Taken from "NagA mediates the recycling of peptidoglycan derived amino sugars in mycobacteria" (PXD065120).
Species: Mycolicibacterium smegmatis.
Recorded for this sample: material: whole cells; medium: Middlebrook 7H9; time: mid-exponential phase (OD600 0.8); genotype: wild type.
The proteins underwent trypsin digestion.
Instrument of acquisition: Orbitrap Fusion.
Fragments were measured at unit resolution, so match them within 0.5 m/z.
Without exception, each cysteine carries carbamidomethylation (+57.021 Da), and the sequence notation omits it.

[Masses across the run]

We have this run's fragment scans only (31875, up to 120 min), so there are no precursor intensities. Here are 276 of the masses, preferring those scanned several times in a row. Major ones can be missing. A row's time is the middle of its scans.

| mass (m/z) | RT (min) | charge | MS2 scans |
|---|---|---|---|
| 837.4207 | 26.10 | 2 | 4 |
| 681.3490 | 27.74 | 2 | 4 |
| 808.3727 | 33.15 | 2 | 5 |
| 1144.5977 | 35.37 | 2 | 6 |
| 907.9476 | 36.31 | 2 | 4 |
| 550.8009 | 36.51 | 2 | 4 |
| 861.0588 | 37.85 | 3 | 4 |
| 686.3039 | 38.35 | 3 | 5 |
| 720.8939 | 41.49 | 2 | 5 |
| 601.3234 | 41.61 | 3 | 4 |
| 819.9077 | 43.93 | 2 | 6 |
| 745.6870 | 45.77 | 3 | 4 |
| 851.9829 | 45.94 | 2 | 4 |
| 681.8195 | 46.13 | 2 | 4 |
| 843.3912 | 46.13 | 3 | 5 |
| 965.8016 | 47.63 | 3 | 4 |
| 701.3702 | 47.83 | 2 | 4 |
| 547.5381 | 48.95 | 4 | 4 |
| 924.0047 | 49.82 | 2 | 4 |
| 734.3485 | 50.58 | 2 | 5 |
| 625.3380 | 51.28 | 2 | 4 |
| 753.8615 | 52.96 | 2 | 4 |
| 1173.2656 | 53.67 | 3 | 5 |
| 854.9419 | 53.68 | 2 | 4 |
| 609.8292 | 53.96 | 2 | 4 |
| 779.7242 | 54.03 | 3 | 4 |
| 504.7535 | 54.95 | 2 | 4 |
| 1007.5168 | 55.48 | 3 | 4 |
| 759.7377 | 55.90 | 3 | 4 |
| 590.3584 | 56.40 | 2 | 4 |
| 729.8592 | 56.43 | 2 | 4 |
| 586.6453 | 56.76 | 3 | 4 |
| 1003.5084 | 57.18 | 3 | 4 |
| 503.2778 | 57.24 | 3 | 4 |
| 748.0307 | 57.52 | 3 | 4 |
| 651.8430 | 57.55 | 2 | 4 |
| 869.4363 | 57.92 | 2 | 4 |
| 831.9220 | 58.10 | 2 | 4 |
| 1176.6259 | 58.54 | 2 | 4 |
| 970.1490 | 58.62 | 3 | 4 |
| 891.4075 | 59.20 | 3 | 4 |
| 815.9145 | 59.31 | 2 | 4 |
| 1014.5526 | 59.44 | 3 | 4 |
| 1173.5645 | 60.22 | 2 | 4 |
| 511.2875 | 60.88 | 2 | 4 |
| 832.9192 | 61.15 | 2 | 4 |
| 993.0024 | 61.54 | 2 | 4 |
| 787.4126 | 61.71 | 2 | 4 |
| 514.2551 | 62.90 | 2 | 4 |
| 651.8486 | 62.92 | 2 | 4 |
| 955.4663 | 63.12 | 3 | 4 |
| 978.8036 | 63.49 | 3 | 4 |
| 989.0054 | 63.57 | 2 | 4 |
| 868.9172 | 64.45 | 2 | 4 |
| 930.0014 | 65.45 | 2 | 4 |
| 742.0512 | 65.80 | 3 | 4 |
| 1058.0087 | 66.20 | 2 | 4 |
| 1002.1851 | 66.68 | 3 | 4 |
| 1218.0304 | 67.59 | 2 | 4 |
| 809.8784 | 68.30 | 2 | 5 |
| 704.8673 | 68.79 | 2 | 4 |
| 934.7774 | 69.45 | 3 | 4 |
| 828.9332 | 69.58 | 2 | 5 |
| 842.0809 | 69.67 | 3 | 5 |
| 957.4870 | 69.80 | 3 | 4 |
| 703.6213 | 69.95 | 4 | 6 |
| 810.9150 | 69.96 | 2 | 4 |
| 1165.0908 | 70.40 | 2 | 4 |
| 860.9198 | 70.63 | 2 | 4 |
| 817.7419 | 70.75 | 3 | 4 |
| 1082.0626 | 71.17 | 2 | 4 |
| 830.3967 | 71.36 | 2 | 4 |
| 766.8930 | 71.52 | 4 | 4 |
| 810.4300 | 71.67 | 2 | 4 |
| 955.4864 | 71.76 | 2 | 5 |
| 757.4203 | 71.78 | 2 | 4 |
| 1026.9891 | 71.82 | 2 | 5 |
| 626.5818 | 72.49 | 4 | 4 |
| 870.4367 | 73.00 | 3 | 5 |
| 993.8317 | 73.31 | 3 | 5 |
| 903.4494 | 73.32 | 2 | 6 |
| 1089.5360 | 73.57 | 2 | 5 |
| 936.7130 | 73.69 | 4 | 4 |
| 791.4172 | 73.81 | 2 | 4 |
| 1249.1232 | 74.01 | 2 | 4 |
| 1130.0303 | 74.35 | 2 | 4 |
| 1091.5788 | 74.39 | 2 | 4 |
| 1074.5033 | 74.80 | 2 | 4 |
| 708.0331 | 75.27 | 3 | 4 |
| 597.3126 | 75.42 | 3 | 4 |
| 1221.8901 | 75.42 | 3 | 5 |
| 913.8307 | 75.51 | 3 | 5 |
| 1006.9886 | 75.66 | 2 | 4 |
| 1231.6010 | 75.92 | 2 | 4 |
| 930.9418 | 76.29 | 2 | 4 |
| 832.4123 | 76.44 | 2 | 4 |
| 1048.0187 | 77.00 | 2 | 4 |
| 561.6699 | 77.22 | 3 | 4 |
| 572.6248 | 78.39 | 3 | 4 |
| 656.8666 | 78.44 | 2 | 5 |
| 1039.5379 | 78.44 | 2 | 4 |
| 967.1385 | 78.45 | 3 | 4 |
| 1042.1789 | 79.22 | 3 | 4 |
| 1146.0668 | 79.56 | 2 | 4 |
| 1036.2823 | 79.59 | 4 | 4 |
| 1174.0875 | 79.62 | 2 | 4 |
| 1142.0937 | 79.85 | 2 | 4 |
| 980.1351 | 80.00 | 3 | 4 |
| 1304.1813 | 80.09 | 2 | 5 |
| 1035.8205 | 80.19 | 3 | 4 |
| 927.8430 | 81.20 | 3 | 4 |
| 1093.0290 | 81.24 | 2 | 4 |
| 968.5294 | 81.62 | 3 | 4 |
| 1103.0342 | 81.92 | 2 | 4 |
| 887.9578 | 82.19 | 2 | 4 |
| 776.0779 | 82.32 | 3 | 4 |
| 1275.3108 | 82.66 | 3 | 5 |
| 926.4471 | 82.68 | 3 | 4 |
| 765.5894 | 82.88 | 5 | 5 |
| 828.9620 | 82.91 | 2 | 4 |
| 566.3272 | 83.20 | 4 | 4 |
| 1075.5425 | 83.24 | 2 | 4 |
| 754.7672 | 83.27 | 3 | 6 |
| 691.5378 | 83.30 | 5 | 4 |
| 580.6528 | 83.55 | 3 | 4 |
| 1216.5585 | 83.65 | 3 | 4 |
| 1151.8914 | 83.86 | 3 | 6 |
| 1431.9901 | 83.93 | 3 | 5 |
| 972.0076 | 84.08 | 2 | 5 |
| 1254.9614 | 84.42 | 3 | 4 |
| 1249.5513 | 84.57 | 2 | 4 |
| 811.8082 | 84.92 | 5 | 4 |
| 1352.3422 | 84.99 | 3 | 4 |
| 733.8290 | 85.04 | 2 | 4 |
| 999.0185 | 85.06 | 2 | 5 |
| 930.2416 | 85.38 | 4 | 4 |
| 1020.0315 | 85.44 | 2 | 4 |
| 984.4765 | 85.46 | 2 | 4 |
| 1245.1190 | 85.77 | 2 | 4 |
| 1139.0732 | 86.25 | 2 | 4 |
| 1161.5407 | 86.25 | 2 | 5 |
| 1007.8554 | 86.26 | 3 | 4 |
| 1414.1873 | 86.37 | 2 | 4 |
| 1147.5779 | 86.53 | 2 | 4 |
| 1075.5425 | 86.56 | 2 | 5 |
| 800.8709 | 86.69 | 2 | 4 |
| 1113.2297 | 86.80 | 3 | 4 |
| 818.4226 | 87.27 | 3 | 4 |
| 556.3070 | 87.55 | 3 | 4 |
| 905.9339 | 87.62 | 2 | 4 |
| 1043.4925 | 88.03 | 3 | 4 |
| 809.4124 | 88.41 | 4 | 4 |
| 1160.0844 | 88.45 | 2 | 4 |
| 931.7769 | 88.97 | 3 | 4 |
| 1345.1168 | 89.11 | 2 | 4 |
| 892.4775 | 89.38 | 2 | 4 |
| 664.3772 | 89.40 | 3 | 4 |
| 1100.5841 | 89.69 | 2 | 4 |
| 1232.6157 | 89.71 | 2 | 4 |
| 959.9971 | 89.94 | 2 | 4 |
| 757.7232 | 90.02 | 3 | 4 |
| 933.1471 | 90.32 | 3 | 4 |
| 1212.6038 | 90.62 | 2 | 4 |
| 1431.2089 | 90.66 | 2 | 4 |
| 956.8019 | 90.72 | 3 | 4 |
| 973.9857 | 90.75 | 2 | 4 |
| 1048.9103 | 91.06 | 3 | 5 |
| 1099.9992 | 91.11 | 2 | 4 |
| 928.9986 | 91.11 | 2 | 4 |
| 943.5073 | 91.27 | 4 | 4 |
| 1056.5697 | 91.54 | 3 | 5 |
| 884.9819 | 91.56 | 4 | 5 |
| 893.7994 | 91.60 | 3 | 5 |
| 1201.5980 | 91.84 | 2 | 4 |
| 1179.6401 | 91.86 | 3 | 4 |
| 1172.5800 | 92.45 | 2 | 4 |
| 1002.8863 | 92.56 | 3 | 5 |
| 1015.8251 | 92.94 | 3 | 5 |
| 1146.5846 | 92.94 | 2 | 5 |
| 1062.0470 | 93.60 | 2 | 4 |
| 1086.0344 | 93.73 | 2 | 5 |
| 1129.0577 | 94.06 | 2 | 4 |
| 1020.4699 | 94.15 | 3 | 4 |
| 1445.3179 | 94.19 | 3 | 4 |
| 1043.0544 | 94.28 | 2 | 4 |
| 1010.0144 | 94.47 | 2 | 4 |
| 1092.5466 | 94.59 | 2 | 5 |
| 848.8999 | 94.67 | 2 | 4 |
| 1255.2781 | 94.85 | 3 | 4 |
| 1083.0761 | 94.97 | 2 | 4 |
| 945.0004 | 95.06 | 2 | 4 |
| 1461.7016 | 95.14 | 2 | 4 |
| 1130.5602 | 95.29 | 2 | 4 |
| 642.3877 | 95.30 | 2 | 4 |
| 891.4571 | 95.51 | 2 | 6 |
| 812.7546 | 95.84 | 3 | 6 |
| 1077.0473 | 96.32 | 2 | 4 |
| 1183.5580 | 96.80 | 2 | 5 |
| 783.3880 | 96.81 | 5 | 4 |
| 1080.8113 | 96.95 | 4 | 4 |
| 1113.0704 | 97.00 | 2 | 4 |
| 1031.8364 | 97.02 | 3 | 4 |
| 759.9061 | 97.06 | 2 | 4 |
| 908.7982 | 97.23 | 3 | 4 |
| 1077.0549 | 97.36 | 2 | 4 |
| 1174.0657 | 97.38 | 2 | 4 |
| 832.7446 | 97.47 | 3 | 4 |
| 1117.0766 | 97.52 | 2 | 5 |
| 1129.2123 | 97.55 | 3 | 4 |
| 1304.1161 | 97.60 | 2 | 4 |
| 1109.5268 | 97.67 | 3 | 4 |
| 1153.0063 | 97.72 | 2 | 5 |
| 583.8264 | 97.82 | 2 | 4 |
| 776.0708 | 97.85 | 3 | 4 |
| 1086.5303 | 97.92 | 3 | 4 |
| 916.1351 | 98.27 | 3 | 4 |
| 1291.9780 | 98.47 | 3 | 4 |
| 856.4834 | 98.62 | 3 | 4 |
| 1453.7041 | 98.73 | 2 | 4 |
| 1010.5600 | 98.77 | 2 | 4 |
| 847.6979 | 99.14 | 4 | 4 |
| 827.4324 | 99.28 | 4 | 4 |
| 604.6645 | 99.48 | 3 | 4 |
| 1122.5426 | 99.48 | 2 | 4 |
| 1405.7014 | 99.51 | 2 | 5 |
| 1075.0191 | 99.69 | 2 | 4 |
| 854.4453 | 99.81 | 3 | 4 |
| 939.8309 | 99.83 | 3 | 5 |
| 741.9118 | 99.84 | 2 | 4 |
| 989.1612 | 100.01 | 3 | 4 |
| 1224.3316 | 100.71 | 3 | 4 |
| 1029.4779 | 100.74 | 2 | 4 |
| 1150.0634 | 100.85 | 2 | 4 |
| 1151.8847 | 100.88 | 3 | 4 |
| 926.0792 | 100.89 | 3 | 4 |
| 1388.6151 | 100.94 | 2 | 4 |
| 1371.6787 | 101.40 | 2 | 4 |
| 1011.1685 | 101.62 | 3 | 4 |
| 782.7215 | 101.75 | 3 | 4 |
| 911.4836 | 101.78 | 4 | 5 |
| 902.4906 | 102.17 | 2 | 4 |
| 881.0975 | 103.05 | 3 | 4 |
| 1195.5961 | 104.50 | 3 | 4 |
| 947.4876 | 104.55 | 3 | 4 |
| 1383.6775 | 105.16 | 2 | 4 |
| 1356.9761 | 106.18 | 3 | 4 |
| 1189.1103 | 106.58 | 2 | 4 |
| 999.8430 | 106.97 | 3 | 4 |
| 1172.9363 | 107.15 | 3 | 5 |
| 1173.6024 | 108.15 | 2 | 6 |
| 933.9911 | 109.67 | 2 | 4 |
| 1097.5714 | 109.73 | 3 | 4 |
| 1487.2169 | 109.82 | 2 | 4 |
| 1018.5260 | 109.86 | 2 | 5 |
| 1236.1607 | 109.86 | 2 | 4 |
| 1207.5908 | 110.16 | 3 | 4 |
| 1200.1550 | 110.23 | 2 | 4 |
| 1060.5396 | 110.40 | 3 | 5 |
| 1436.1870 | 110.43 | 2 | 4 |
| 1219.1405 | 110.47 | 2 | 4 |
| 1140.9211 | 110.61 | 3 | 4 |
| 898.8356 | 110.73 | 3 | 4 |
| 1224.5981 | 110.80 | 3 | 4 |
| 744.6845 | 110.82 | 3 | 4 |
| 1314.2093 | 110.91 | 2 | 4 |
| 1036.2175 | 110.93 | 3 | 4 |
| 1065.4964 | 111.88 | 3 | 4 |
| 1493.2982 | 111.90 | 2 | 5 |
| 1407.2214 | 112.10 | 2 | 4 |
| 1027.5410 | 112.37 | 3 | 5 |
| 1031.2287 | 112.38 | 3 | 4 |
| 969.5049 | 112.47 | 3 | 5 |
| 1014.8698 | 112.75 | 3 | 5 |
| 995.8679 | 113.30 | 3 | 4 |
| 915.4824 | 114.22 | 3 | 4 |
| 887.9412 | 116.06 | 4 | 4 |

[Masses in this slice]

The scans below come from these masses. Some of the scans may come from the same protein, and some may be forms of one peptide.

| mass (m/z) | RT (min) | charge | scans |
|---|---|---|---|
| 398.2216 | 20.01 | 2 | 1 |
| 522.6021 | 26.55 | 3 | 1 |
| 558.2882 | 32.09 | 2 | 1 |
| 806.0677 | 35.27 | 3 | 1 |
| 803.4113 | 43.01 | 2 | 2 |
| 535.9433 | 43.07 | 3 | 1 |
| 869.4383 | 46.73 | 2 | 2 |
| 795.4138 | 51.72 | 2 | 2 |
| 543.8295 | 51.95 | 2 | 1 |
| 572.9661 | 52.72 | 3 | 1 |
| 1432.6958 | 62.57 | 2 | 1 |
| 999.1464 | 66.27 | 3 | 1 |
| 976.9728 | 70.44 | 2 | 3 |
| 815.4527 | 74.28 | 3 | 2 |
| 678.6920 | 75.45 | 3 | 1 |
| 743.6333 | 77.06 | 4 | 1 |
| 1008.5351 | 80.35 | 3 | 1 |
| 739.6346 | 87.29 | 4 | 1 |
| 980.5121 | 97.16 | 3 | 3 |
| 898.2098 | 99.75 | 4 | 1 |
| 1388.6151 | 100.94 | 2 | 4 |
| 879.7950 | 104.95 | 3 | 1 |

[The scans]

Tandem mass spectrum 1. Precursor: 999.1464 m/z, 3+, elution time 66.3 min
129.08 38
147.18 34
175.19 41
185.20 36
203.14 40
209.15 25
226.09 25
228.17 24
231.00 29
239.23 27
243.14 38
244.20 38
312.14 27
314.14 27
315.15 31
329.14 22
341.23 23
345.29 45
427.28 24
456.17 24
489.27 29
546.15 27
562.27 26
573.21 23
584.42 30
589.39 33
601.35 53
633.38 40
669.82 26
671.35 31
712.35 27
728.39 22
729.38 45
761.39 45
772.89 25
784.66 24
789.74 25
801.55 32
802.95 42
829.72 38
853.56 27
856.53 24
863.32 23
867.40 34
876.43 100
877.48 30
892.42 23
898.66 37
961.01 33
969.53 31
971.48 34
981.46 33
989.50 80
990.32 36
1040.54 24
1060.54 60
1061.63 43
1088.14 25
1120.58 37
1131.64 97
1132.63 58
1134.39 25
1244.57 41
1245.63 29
Fragment annotation:
876.43	y9
1131.64	y12
989.50	y10
1060.54	y11
1132.63	y12 isotope
601.35	b5
345.29	y3
729.38	b6
761.39	y8
1061.63	y11 isotope
802.95	b15++
1244.57	y13
633.38	y7
203.14	a2
244.20	y2
129.08	y1-H2O
990.32	y10 isotope
147.18	y1
877.48	y9 isotope
1245.63	y13 isotope
489.27	y5
712.35	b6-NH3
1134.39	y23++
456.17	b4-NH3
Peptide call: MVNQQQADKMTSGQGFIAALDQSGGSTPK
Confidence: high, 99%
From: Fructose-bisphosphate aldolase class 1 (MSMEG_3507, A0QY23)

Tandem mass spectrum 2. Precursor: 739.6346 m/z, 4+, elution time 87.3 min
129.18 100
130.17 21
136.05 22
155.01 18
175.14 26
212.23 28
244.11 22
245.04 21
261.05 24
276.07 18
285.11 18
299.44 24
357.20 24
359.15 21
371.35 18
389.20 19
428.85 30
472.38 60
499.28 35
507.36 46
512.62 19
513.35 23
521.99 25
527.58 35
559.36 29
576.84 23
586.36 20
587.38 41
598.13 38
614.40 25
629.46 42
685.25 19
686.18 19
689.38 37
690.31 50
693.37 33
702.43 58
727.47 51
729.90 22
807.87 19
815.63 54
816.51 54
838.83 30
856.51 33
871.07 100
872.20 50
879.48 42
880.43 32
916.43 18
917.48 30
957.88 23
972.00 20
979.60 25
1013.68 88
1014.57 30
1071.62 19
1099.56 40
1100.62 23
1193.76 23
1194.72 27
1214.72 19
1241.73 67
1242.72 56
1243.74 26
Fragment annotation:
1013.68	y9
472.38	y4
702.43	y6
815.63	y14++ or y7
727.47	b7
507.36	y9++
629.46	y11++
879.48	y15++
587.38	y5
1099.56	b11
856.51	b8
1014.57	y9 isotope
428.85	b8++
175.14	y1
521.99	b10++
357.20	b3
957.88	y17++
1100.62	b11 isotope
359.15	y3
972.00	b18++
916.43	y8
Peptide call: IDKGLAEEADGVQLMKPM(+15.99)PTLDDLLAR
Confidence: medium, 75%
Next best: IDKGLAEEADGVQLM(+15.99)KPMPTLDDLLAR (very low, 20%)
The fragments leave the site open.
From: Fructose-bisphosphate aldolase class 1 (MSMEG_3507, A0QY23)

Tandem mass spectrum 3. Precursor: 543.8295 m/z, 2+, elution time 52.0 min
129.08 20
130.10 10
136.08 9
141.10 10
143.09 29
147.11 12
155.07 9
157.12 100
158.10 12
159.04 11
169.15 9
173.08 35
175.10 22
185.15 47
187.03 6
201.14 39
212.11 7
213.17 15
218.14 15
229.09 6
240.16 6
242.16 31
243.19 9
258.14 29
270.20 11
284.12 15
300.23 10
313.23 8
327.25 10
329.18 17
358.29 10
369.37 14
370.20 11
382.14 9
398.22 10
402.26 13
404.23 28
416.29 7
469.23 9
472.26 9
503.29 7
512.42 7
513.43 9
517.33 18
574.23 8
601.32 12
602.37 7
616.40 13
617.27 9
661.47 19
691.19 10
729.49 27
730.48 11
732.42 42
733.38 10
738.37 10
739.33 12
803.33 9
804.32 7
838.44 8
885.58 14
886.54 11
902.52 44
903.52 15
Fragment annotation:
157.12	a2
185.15	b2
902.52	y10
732.42	y8
242.16	b3
404.23	y4
129.08	y1-H2O
661.47	y7
903.52	y10 isotope
147.11	y1
733.38	y8 isotope
398.22	a5
300.23	y3-NH3
327.25	a4
513.43	b6
574.23	y6
503.29	y5
229.09	y2-NH3
Peptide call: AIGIASAVSAVK
Confidence: high, 99%
From: L-threonylcarbamoyladenylate synthase (MSMEI_4820, I7FIS1)

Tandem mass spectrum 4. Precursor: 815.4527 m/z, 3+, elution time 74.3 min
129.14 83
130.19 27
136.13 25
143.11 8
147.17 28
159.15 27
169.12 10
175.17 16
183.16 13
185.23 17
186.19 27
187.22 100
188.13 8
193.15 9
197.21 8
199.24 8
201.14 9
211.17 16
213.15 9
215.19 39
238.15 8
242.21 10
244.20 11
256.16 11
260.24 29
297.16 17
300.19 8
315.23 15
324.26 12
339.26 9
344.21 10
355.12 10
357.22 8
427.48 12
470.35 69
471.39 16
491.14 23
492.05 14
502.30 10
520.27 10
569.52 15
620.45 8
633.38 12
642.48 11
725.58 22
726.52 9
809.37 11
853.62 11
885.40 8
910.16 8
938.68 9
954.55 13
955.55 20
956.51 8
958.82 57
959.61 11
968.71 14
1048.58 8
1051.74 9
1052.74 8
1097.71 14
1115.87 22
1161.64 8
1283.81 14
Fragment annotation:
187.22	a2
129.14	y1-H2O
470.35	y4
958.82	y17++
215.19	b2
260.24	y2
147.17	y1
159.15	immonium W
136.13	immonium Y
725.58	y7
1115.87	y20++
471.39	y4 isotope
569.52	y5
968.71	y9
1097.71	y10
1283.81	y11
427.48	y8++
853.62	y8
642.48	y11++
344.21	b3
242.21	y2-H2O
938.68	b17++
726.52	y7 isotope
357.22	b7++
197.21	b2-H2O
910.16	y16++
1048.58	b10
1161.64	b11
885.40	b9
Peptide call: TIEGKPSATYLWEDKGVVPLLK
Confidence: high, 99%
From: Fructose-bisphosphate aldolase class 1 (MSMEG_3507, A0QY23)

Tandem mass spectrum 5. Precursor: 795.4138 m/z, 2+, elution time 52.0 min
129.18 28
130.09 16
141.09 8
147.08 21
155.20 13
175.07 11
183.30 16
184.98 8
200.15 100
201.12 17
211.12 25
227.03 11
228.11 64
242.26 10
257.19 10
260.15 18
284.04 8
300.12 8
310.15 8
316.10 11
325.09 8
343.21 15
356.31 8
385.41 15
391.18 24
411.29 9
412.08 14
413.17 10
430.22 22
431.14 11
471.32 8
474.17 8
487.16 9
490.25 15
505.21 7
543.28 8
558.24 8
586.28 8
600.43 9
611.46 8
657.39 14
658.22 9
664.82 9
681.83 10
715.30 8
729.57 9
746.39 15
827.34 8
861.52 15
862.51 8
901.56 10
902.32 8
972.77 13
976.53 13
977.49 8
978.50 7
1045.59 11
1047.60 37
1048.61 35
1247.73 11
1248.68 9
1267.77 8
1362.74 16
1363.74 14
Fragment annotation:
200.15	a2
228.11	b2
1047.60	y9
129.18	y1-H2O
211.12	b2-NH3
391.18	y3
430.22	b4
147.08	y1
260.15	y2
1362.74	y12
746.39	y6
861.52	y7
490.25	y4
343.21	b3
1363.74	y12 isotope
976.53	y8
1247.73	y11
681.83	y12++
242.26	y2-H2O
1248.68	y11 isotope
600.43	y5-H2O or b11++
325.09	b3-H2O
543.28	b5
827.34	b8-NH3
586.28	a6
862.51	y7 isotope
977.49	y8 isotope
Peptide call: NLDSLADDQKVMLK
Confidence: high, 99%
From: Fructose-bisphosphate aldolase class 1 (MSMEG_3507, A0QY23)

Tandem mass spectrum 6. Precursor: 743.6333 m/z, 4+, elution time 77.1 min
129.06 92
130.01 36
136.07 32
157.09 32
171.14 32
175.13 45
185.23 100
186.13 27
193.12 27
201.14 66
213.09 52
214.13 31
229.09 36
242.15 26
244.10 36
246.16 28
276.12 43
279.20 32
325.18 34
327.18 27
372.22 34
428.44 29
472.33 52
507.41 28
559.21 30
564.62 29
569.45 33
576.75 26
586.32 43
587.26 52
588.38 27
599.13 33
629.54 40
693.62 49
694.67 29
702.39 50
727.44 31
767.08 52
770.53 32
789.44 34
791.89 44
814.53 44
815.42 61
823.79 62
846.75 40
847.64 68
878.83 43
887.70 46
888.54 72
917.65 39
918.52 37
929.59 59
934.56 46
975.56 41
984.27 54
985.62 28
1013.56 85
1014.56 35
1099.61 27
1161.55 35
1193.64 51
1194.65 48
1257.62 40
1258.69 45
Fragment annotation:
1013.56	y9
201.14	a2
823.79	y14++
815.42	y7
767.08	y13++
472.33	y4
587.26	y5
702.39	y6
887.70	y15++
175.13	y1
1257.62	y11
229.09	b2
1014.56	y9 isotope
157.09	y1-H2O
727.44	b7
507.41	y9++
246.16	y2
1099.61	b11
Peptide call: IDKGLAEEADGVQLM(+15.99)KPM(+15.99)PTLDDLLAR
Confidence: high, 99%
From: Fructose-bisphosphate aldolase class 1 (MSMEG_3507, A0QY23)

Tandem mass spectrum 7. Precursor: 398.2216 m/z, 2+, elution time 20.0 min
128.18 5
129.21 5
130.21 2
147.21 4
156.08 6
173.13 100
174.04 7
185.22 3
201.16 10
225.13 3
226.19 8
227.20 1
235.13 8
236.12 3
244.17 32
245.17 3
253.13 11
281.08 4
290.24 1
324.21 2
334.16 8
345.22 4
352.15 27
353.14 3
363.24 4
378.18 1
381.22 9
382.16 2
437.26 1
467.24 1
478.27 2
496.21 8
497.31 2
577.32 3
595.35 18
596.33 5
Fragment annotation:
173.13	a2
244.17	y2
595.35	y5
201.16	b2
381.22	y3
226.19	y2-H2O
496.21	y4
129.21	y1-H2O
596.33	y5 isotope
147.21	y1
363.24	y3-H2O
577.32	y5-H2O
497.31	y4 isotope
382.16	y3 isotope
Peptide call: SLVDHPK
Confidence: high, 99%
From: Fructose-bisphosphate aldolase class 1 (MSMEG_3507, A0QY23)

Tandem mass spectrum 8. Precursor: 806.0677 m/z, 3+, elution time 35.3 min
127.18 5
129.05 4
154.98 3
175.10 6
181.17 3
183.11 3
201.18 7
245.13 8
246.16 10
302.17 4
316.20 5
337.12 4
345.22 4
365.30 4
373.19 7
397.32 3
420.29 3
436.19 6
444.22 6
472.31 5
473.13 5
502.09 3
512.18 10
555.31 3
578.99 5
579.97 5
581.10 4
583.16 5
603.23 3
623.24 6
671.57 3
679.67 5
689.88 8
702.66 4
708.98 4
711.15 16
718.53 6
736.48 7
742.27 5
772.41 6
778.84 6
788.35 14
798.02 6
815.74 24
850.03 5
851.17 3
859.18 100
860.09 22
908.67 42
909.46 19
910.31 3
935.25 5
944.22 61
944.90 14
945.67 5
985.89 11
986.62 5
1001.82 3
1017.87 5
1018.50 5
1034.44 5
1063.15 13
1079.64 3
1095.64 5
Fragment annotation:
859.18	y18++
944.22	y20++
908.67	y19++
815.74	y17++
711.15	y22+++
512.18	b5-H2O
246.16	y2
736.48	y15++
201.18	a2
175.10	y1
Peptide call: EVGPM(+15.99)AVSSANISGRPAAGTATEAR
Confidence: high, 99%
From: L-threonylcarbamoyladenylate synthase (MSMEI_4820, I7FIS1)

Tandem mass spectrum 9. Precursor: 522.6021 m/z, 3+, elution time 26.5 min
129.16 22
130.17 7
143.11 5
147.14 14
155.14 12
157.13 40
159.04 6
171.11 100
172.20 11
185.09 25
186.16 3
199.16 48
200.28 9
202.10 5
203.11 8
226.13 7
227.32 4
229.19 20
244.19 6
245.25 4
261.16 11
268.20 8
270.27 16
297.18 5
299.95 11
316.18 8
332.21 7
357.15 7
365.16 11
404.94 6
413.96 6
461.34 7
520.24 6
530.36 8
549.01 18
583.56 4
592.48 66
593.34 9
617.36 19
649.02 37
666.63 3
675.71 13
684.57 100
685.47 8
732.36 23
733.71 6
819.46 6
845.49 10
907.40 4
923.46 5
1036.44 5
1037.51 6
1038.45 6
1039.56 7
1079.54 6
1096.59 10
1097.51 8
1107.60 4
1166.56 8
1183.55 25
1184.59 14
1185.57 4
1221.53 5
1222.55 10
Fragment annotation:
171.11	a2
684.57	y13++
592.48	y11++
199.16	b2
649.02	y12++
1183.55	y11
732.36	y6
129.16	y1-H2O
549.01	y10++
270.27	b3
1184.59	y11 isotope
147.14	y1
261.16	y2
365.16	b8-H2O++ or b4-H2O
1096.59	y10
1097.51	y10 isotope
1166.56	y11-NH3
461.34	y4
332.21	y3
1039.56	y9
819.46	y7
520.24	y9++
244.19	y2-NH3
Peptide call: VVALSGGYSRDEANK
Confidence: high, 99%
From: Fructose-bisphosphate aldolase class 1 (MSMEG_3507, A0QY23)

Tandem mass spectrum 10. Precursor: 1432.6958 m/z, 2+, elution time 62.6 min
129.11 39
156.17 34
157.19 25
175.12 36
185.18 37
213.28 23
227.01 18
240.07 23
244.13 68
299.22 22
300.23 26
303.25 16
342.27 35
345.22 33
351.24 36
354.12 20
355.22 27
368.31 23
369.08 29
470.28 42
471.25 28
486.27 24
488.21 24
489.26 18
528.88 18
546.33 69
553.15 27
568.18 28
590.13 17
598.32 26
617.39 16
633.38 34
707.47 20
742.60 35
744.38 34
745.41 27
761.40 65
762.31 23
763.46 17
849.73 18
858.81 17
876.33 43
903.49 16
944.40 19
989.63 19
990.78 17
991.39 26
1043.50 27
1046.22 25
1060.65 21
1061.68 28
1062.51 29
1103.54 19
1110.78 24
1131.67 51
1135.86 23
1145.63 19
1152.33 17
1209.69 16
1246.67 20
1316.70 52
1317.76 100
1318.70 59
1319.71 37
Compared with scan 1, the neutral mass is about 131.04 Da lighter. Shared peaks include scan 1's y3, y5, y7, y8, y9, y10, y11 and y12. Shifted by that mass: scan 1's b5 to 470.28 (b4 here), b6 to 598.32 (b5 here).
Fragment annotation:
546.33	y6
244.13	y2
761.40	y8
1131.67	y12
876.33	y9
470.28	b4
129.11	y1-H2O
342.27	b3
744.38	y8-NH3
633.38	y7
345.22	y3
1043.50	b9
598.32	b5
762.31	y8 isotope
1060.65	y11
989.63	y10
489.26	y5
Peptide call: VNQQQADKMTSGQGFIAALDQSGGSTPK
Confidence: high, 99%
From: Fructose-bisphosphate aldolase class 1 (MSMEG_3507, A0QY23)

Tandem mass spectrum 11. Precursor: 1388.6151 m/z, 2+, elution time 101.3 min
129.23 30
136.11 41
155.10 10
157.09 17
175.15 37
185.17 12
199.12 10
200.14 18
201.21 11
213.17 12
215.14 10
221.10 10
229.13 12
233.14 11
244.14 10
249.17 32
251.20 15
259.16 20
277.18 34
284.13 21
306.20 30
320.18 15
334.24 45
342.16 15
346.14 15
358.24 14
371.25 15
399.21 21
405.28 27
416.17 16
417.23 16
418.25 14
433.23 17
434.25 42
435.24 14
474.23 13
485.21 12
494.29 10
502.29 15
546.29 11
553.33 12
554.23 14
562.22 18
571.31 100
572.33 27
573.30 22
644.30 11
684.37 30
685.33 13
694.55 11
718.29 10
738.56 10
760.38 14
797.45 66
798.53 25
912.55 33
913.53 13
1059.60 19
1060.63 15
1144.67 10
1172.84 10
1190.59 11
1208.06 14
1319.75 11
Fragment annotation:
571.31	y4
797.45	y6
334.24	b3
434.25	y3
136.11	immonium Y
175.15	y1
277.18	b2
912.55	y7
249.17	a2
306.20	y2 or a3
684.37	y5
572.33	y4 isotope
405.28	a4
798.53	y6 isotope
259.16	b2-H2O
1059.60	y8
562.22	b5
433.23	b4
157.09	y1-H2O
417.23	y3-NH3
1060.63	y8 isotope
554.23	y4-NH3
760.38	b7-H2O
435.24	y3 isotope
913.53	y7 isotope
685.33	y5 isotope
553.33	y4-H2O
1319.75	y10
1190.59	y9
Peptide call: LYGVEESAYSNEDEMFDLIHQMR
Confidence: high, 99%
From: Fructose-bisphosphate aldolase class 1 (MSMEG_3507, A0QY23)

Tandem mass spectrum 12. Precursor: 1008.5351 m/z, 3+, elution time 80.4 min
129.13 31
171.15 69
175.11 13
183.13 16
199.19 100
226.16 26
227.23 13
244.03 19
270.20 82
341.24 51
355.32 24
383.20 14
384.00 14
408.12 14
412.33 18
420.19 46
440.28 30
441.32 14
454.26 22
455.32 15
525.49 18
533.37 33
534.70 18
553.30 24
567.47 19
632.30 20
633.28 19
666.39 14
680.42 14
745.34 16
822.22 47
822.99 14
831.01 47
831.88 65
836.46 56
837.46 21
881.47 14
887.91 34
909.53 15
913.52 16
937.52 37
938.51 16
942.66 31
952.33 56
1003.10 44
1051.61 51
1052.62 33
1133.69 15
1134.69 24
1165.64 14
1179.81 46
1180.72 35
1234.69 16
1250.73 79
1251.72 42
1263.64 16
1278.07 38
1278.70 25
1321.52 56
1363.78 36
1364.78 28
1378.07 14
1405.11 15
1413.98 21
Relative to scan 9, the neutral mass is about 1457.80 Da heavier. The peaks in common include scan 9's b2 and b3. Moved by the same mass, divided by the ion's charge: scan 9's y10++ to 1278.07 (y24++ here), y11++ to 1321.52 (y25++ here), y12++ to 1378.07 (y26++ here).
Fragment annotation:
199.19	b2
270.20	b3
1250.73	y12
171.15	a2
836.46	y8
1321.52	y25++
1051.61	y10
822.22	b16-H2O++
831.01	b16++
1179.81	y11
1251.72	y12 isotope
1278.07	y24++
937.52	y9
1363.78	y13
1180.72	y11 isotope
887.91	b17++
1052.62	y10 isotope
942.66	y27+++
1364.78	y13 isotope
553.30	b11++
355.32	a4
837.46	y8 isotope
567.47	y5
1234.69	b12
938.51	y9 isotope
680.42	y6
1378.07	y26++
383.20	b4
881.47	y25+++
175.11	y1
Peptide call: VVALSGGYSRDEANKLLAQNTGVIASFSR
Confidence: high, 99%
From: Fructose-bisphosphate aldolase class 1 (MSMEG_3507, A0QY23)

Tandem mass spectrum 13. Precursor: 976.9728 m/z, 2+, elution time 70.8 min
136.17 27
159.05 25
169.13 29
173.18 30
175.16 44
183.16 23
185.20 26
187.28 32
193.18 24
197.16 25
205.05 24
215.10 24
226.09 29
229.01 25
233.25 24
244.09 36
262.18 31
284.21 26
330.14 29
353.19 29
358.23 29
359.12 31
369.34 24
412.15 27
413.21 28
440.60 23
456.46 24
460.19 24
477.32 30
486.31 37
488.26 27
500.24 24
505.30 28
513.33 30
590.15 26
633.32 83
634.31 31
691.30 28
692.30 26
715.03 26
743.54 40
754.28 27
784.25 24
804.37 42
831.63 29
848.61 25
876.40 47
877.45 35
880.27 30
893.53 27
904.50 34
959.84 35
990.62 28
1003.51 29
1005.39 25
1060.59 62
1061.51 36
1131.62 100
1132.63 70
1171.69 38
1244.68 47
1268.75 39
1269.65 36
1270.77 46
Relative to scan 10, this peptide measures about 911.45 Da lighter. Recurring here: that scan's y2, y7, y9, y11 and y12.
Fragment annotation:
1131.62	y12
633.32	y7
1132.63	y12 isotope
1060.59	y11
876.40	y9
1244.68	y13
804.37	b8-H2O
244.09	y2
1061.51	y11 isotope
359.12	b4-H2O
634.31	y7 isotope
226.09	y2-H2O
505.30	b5
691.30	b7-H2O
488.26	b5-NH3
893.53	b9
215.10	b2-H2O
205.05	a2
233.25	b2
Peptide call: MTSGQGFIAALDQSGGSTPK
Confidence: fairly high, 90%
From: Fructose-bisphosphate aldolase class 1 (MSMEG_3507, A0QY23)

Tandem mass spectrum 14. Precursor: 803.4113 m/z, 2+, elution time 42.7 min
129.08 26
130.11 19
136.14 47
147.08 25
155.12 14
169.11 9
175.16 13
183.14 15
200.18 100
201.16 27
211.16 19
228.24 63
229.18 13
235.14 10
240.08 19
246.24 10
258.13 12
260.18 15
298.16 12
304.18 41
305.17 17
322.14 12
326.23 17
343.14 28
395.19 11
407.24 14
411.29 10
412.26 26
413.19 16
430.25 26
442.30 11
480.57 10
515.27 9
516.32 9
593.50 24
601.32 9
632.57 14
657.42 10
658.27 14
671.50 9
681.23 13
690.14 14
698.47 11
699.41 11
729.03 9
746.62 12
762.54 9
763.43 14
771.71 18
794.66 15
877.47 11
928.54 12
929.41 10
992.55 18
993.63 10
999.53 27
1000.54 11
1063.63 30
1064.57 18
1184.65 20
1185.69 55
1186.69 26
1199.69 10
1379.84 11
Compared with scan 5, this peptide measures about 15.99 Da heavier. Shared peaks include scan 5's b2, b3, b4, y1 and y2. Moved by the same mass: that scan's y3 to 407.24, y6 to 762.54, y7 to 877.47, y8 to 992.55, y9 to 1063.63.
Fragment annotation:
200.18	a2
228.24	b2
1063.63	y9
343.14	b3
129.08	y1-H2O
430.25	b4
412.26	b4-H2O
147.08	y1
211.16	b2-NH3
1064.57	y9 isotope
992.55	y8
326.23	b3-NH3
260.18	y2
794.66	prec-H2O++
407.24	y3
632.57	y11++
690.14	y12++
746.62	y13++
877.47	y7
1199.69	b11
993.63	y8 isotope
762.54	y6
515.27	a5
Peptide call: NLDSLADDQKVM(+15.99)LK
Confidence: high, 99%
From: Fructose-bisphosphate aldolase class 1 (MSMEG_3507, A0QY23)

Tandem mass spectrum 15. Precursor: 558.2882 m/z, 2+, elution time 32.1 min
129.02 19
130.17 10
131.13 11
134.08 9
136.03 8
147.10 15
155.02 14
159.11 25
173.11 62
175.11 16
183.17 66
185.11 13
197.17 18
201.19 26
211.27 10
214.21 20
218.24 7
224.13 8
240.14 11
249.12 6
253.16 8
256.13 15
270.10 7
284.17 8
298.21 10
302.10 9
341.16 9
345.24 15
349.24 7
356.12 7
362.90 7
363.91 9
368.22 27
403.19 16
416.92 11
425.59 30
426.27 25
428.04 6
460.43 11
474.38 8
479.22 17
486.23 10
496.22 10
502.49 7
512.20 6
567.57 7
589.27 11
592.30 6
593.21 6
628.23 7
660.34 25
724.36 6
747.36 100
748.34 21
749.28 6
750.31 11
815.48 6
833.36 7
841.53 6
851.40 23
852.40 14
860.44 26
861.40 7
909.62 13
Fragment annotation:
747.36	y7
860.44	y8
660.34	y6
159.11	b2
748.34	y7 isotope
479.22	y9++
175.11	y1
345.24	y3
256.13	b3
131.13	a2
589.27	y5
341.16	a4
628.23	a7
861.40	y8 isotope
Peptide call: TGPISAEDVAR
Confidence: high, 99%
From: L-threonylcarbamoyladenylate synthase (MSMEI_4820, I7FIS1)

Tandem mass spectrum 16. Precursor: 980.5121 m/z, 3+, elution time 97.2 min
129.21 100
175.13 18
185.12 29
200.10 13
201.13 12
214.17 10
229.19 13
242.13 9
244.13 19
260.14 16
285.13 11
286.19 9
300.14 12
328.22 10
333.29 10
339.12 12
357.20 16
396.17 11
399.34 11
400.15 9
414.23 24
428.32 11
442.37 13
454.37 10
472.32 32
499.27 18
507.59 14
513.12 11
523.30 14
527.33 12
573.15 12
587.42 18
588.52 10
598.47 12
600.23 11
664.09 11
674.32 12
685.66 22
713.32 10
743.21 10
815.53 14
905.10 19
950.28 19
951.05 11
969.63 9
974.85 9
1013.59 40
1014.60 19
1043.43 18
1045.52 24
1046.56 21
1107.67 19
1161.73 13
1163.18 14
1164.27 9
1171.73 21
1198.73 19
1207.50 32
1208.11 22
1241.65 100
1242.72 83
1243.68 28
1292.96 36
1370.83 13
Compared with scan 6, the neutral mass is about 31.99 Da lighter. Recurring here: scan 6's y1, y4, y5, y7 and y9.
Fragment annotation:
1241.65	y11
1242.72	y11 isotope
1013.59	y9
1207.50	y22++
472.32	y4
414.23	b4
1171.73	y21++
1014.60	y9 isotope
587.42	y5
175.13	y1
357.20	b3
815.53	y7
527.33	b5
598.47	b6
339.12	b3-H2O
396.17	b4-H2O
664.09	b13++
974.85	prec-H2O+++
Peptide call: IDKGLAEEADGVQLMKPMPTLDDLLAR
Confidence: high, 99%
From: Fructose-bisphosphate aldolase class 1 (MSMEG_3507, A0QY23)

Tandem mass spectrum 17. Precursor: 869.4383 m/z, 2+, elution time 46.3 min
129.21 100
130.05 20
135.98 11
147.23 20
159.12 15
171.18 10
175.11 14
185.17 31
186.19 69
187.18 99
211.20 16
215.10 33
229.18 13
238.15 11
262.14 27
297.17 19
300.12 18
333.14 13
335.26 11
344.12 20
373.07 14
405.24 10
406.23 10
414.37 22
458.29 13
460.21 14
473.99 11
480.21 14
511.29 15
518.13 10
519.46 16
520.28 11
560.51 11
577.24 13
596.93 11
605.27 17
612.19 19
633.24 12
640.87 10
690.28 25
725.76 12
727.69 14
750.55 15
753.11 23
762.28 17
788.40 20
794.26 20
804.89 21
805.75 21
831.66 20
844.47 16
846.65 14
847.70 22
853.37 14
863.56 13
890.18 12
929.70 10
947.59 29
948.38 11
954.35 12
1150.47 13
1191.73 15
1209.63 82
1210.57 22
Compared with scan 4, this peptide measures about 706.47 Da lighter. The peaks in common include that scan's b2, b3 and y1. Shifted by that mass, divided by the ion's charge: scan 4's y9 to 262.14 (y2 here), y11 to 577.24 (y4 here), y17++ to 605.27 (y10++ here).
Fragment annotation:
129.21	y1-H2O
187.18	a2
1209.63	y10
215.10	b2
262.14	y2
690.28	y5
1210.57	y10 isotope
344.12	b3
147.23	y1
605.27	y10++
159.12	immonium W
511.29	b5-H2O
853.37	y6
577.24	y4
954.35	y7
135.98	immonium Y
Peptide call: TIEGKPSATYLWEDK
Confidence: high, 99%
From: Fructose-bisphosphate aldolase class 1 (MSMEG_3507, A0QY23)

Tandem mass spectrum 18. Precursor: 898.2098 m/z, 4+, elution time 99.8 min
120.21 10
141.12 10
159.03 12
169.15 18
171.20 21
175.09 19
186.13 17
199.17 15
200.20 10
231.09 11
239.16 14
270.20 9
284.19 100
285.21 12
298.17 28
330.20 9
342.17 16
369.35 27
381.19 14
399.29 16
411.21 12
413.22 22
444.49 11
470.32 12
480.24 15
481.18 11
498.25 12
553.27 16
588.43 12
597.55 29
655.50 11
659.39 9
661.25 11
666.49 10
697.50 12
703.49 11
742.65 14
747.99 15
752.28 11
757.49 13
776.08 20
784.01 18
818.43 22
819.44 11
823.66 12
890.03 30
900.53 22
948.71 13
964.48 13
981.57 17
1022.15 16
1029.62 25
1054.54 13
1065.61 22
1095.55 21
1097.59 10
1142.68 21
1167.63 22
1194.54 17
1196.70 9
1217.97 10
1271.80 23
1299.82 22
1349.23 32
Fragment annotation:
284.19	b3
818.43	y6
1095.55	y8
171.20	b2
776.08	y13++
175.09	y1
1194.54	y9
981.57	y7
964.48	y7-NH3 or b19++
159.03	immonium W
588.43	y4
703.49	y5
819.44	y6 isotope
Peptide call: LGLLPAETVVYTGHGDTTTIGGELVNYDDWVKR
Confidence: fairly high, 90%
From: Metallo-beta-lactamase family protein (MSMEG_4342, A0R0C8)

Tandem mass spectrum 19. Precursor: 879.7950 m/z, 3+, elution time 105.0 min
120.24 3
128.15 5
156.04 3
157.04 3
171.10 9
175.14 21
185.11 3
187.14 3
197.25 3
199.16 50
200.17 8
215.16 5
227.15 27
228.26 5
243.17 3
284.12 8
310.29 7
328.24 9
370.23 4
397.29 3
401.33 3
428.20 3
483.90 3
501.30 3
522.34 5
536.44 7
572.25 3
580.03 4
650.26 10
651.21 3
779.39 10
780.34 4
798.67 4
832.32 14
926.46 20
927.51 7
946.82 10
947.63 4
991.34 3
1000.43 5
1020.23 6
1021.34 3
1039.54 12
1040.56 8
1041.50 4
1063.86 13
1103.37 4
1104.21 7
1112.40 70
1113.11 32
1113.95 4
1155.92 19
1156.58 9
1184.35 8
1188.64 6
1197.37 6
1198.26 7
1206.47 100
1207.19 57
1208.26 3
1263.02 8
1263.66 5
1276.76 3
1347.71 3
Fragment annotation:
1206.47	y22++
1112.40	y20++
199.16	a2
227.15	b2
175.14	y1
926.46	y7
1155.92	y21++
832.32	y14++
1063.86	y19++
1039.54	y8
650.26	y5
779.39	y6
946.82	y17++
328.24	b3
1263.02	y23++
1040.56	y8 isotope
927.51	y7 isotope
310.29	b3-H2O
1020.23	y18++
522.34	y4
780.34	y6 isotope
120.24	immonium F
397.29	b4-H2O
651.21	y5 isotope
Peptide call: IITSPSFGGDRVLAAILFEQTMDR
Confidence: high, 99%
From: Fructose-bisphosphate aldolase class 1 (MSMEG_3507, A0QY23)

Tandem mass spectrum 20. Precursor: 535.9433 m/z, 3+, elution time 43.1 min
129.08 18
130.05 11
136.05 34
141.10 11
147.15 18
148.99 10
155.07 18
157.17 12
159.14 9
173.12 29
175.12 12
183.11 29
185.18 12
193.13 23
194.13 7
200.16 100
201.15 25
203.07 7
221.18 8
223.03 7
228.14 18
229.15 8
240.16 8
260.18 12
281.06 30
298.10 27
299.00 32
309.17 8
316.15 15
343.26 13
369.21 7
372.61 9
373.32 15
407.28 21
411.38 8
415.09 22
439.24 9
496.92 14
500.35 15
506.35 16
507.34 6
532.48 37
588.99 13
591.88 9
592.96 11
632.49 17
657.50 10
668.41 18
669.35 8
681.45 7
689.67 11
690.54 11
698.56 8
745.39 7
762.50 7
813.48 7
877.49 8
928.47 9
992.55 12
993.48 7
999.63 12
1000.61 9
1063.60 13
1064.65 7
Same neutral mass as scan 14, in a different charge state and at about the same time. Shared peaks include that scan's y1, y2, y3, y6, y7, y8, y9 and y11++.
Fragment annotation:
200.16	a2
532.48	y9++
407.28	y3
228.14	b2
147.15	y1
632.49	y11++
506.35	y4
496.92	y8++
588.99	y10++
1063.60	y9
343.26	b3
260.18	y2
992.55	y8
439.24	y7++
877.49	y7
762.50	y6
993.48	y8 isotope
1064.65	y9 isotope
745.39	y6-NH3
507.34	y4 isotope
Peptide call: NLDSLADDQKVM(+15.99)LK
Confidence: high, 99%
From: Fructose-bisphosphate aldolase class 1 (MSMEG_3507, A0QY23)

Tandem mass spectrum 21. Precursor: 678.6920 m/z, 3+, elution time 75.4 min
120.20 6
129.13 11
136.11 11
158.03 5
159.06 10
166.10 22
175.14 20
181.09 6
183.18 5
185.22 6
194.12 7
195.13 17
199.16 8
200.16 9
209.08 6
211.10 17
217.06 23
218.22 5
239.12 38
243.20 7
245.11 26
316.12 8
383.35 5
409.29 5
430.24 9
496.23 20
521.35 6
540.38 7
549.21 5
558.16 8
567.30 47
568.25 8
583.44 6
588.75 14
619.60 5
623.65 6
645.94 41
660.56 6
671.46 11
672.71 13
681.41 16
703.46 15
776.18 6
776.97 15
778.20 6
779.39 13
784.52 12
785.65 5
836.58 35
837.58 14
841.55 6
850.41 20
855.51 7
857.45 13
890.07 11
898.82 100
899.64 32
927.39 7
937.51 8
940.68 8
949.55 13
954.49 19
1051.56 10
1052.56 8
Relative to scan 12, this peptide measures about 989.53 Da lighter. Recurring here: that scan's y1, y5, y8, y9 and y10. Shifted by that mass: that scan's b12 to 245.11 (b2 here).
Fragment annotation:
567.30	y5
836.58	y8
245.11	b2
217.06	a2
496.23	y4
175.14	y1
837.58	y8 isotope
672.71	prec-H2O+++
779.39	y7
784.52	b7
671.46	b6
1051.56	y10
430.24	b4
568.25	y5 isotope
558.16	b5
316.12	b3
1052.56	y10 isotope
937.51	y9
855.51	b8
120.20	immonium F
409.29	y3
785.65	b7 isotope
Peptide call: DEANKLLAQNTGVIASFSR
Confidence: high, 99%
From: Fructose-bisphosphate aldolase class 1 (MSMEG_3507, A0QY23)

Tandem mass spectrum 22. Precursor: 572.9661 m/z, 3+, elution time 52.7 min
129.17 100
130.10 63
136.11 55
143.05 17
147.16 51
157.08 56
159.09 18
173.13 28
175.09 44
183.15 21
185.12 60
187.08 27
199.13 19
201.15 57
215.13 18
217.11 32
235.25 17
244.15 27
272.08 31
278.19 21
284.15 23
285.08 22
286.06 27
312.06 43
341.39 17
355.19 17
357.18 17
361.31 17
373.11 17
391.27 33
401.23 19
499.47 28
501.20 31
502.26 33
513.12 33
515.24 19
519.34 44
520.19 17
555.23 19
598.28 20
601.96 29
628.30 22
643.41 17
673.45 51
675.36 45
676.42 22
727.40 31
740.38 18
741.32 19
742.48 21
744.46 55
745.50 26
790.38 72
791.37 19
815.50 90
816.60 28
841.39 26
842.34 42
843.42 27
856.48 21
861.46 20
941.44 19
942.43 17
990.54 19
Fragment annotation:
129.17	y1-H2O
790.38	y7
201.15	a2
147.16	y1
675.36	y6
519.34	y4
391.27	y3
727.40	b7
676.42	y6 isotope
278.19	y2
856.48	b8
598.28	b6
861.46	y8
990.54	y9
791.37	y7 isotope
357.18	b3
520.19	y4 isotope
Peptide call: IDKGLAEEADGVQLMK
Confidence: high, 99%
From: Fructose-bisphosphate aldolase class 1 (MSMEG_3507, A0QY23)

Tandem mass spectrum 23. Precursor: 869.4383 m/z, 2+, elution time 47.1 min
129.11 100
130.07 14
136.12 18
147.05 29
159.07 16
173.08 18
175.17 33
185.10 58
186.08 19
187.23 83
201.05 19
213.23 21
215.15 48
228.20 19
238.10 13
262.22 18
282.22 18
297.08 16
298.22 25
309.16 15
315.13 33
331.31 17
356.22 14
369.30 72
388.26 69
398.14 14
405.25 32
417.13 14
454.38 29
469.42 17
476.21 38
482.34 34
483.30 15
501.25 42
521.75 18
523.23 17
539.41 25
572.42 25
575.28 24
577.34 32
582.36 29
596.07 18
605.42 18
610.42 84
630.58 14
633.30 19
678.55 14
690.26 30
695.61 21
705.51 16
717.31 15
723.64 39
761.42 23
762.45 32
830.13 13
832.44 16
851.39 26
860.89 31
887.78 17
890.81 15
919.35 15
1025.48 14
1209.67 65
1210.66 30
Same precursor as scan 17. The peaks in common include that scan's b2, y1, y2, y4, y5, y10 and y10++.
Fragment annotation:
129.11	y1-H2O
187.23	a2
1209.67	y10
215.15	b2
577.34	y4
762.45	y13++
860.89	prec-H2O++
690.26	y5
1210.66	y10 isotope
147.05	y1
262.22	y2
605.42	y10++
136.12	immonium Y
159.07	immonium W
1025.48	y8
Peptide call: TIEGKPSATYLWEDK
Confidence: high, 99%
From: Fructose-bisphosphate aldolase class 1 (MSMEG_3507, A0QY23)

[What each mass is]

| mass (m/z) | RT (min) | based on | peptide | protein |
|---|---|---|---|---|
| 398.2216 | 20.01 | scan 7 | SLVDHPK | Fructose-bisphosphate aldolase class 1 (A0QY23) |
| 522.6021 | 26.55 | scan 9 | VVALSGGYSRDEANK | Fructose-bisphosphate aldolase class 1 (A0QY23) |
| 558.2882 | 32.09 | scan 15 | TGPISAEDVAR | L-threonylcarbamoyladenylate synthase (I7FIS1) |
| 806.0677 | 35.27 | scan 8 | EVGPM(+15.99)AVSSANISGRPAAGTATEAR | L-threonylcarbamoyladenylate synthase (I7FIS1) |
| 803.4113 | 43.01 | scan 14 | NLDSLADDQKVM(+15.99)LK | Fructose-bisphosphate aldolase class 1 (A0QY23) |
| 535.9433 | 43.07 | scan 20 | NLDSLADDQKVM(+15.99)LK | Fructose-bisphosphate aldolase class 1 (A0QY23) |
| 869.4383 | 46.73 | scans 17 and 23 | TIEGKPSATYLWEDK | Fructose-bisphosphate aldolase class 1 (A0QY23) |
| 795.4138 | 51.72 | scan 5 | NLDSLADDQKVMLK | Fructose-bisphosphate aldolase class 1 (A0QY23) |
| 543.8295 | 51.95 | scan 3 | AIGIASAVSAVK | L-threonylcarbamoyladenylate synthase (I7FIS1) |
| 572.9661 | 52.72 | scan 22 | IDKGLAEEADGVQLMK | Fructose-bisphosphate aldolase class 1 (A0QY23) |
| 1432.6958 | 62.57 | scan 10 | VNQQQADKMTSGQGFIAALDQSGGSTPK | Fructose-bisphosphate aldolase class 1 (A0QY23) |
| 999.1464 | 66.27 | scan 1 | MVNQQQADKMTSGQGFIAALDQSGGSTPK | Fructose-bisphosphate aldolase class 1 (A0QY23) |
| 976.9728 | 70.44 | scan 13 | MTSGQGFIAALDQSGGSTPK | Fructose-bisphosphate aldolase class 1 (A0QY23) |
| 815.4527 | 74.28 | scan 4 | TIEGKPSATYLWEDKGVVPLLK | Fructose-bisphosphate aldolase class 1 (A0QY23) |
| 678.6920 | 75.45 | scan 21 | DEANKLLAQNTGVIASFSR | Fructose-bisphosphate aldolase class 1 (A0QY23) |
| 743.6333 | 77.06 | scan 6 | IDKGLAEEADGVQLM(+15.99)KPM(+15.99)PTLDDLLAR | Fructose-bisphosphate aldolase class 1 (A0QY23) |
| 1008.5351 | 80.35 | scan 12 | VVALSGGYSRDEANKLLAQNTGVIASFSR | Fructose-bisphosphate aldolase class 1 (A0QY23) |
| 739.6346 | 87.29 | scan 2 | IDKGLAEEADGVQLMKPM(+15.99)PTLDDLLAR (site uncertain) | Fructose-bisphosphate aldolase class 1 (A0QY23) |
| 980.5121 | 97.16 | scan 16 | IDKGLAEEADGVQLMKPMPTLDDLLAR | Fructose-bisphosphate aldolase class 1 (A0QY23) |
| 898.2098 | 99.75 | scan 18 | LGLLPAETVVYTGHGDTTTIGGELVNYDDWVKR | Metallo-beta-lactamase family protein (A0R0C8) |
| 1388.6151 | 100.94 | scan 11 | LYGVEESAYSNEDEMFDLIHQMR | Fructose-bisphosphate aldolase class 1 (A0QY23) |
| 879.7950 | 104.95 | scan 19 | IITSPSFGGDRVLAAILFEQTMDR | Fructose-bisphosphate aldolase class 1 (A0QY23) |

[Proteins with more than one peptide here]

- Scans 1, 2, 4, 5, 6, 7, 9, 10, 11, 12, 13, 14, 16, 17, 19, 20, 21, 22 and 23: 14 peptides of Fructose-bisphosphate aldolase class 1 (MSMEG_3507, A0QY23). These scans cover residues 1-29, 33-55, 58-130, 201-214, 226-232 and 236-264 of its 297 residues.
- Scans 3, 8 and 15: 3 peptides of L-threonylcarbamoyladenylate synthase (MSMEI_4820, I7FIS1). These scans cover residues 14-25, 135-159 and 196-206 of its 221 residues.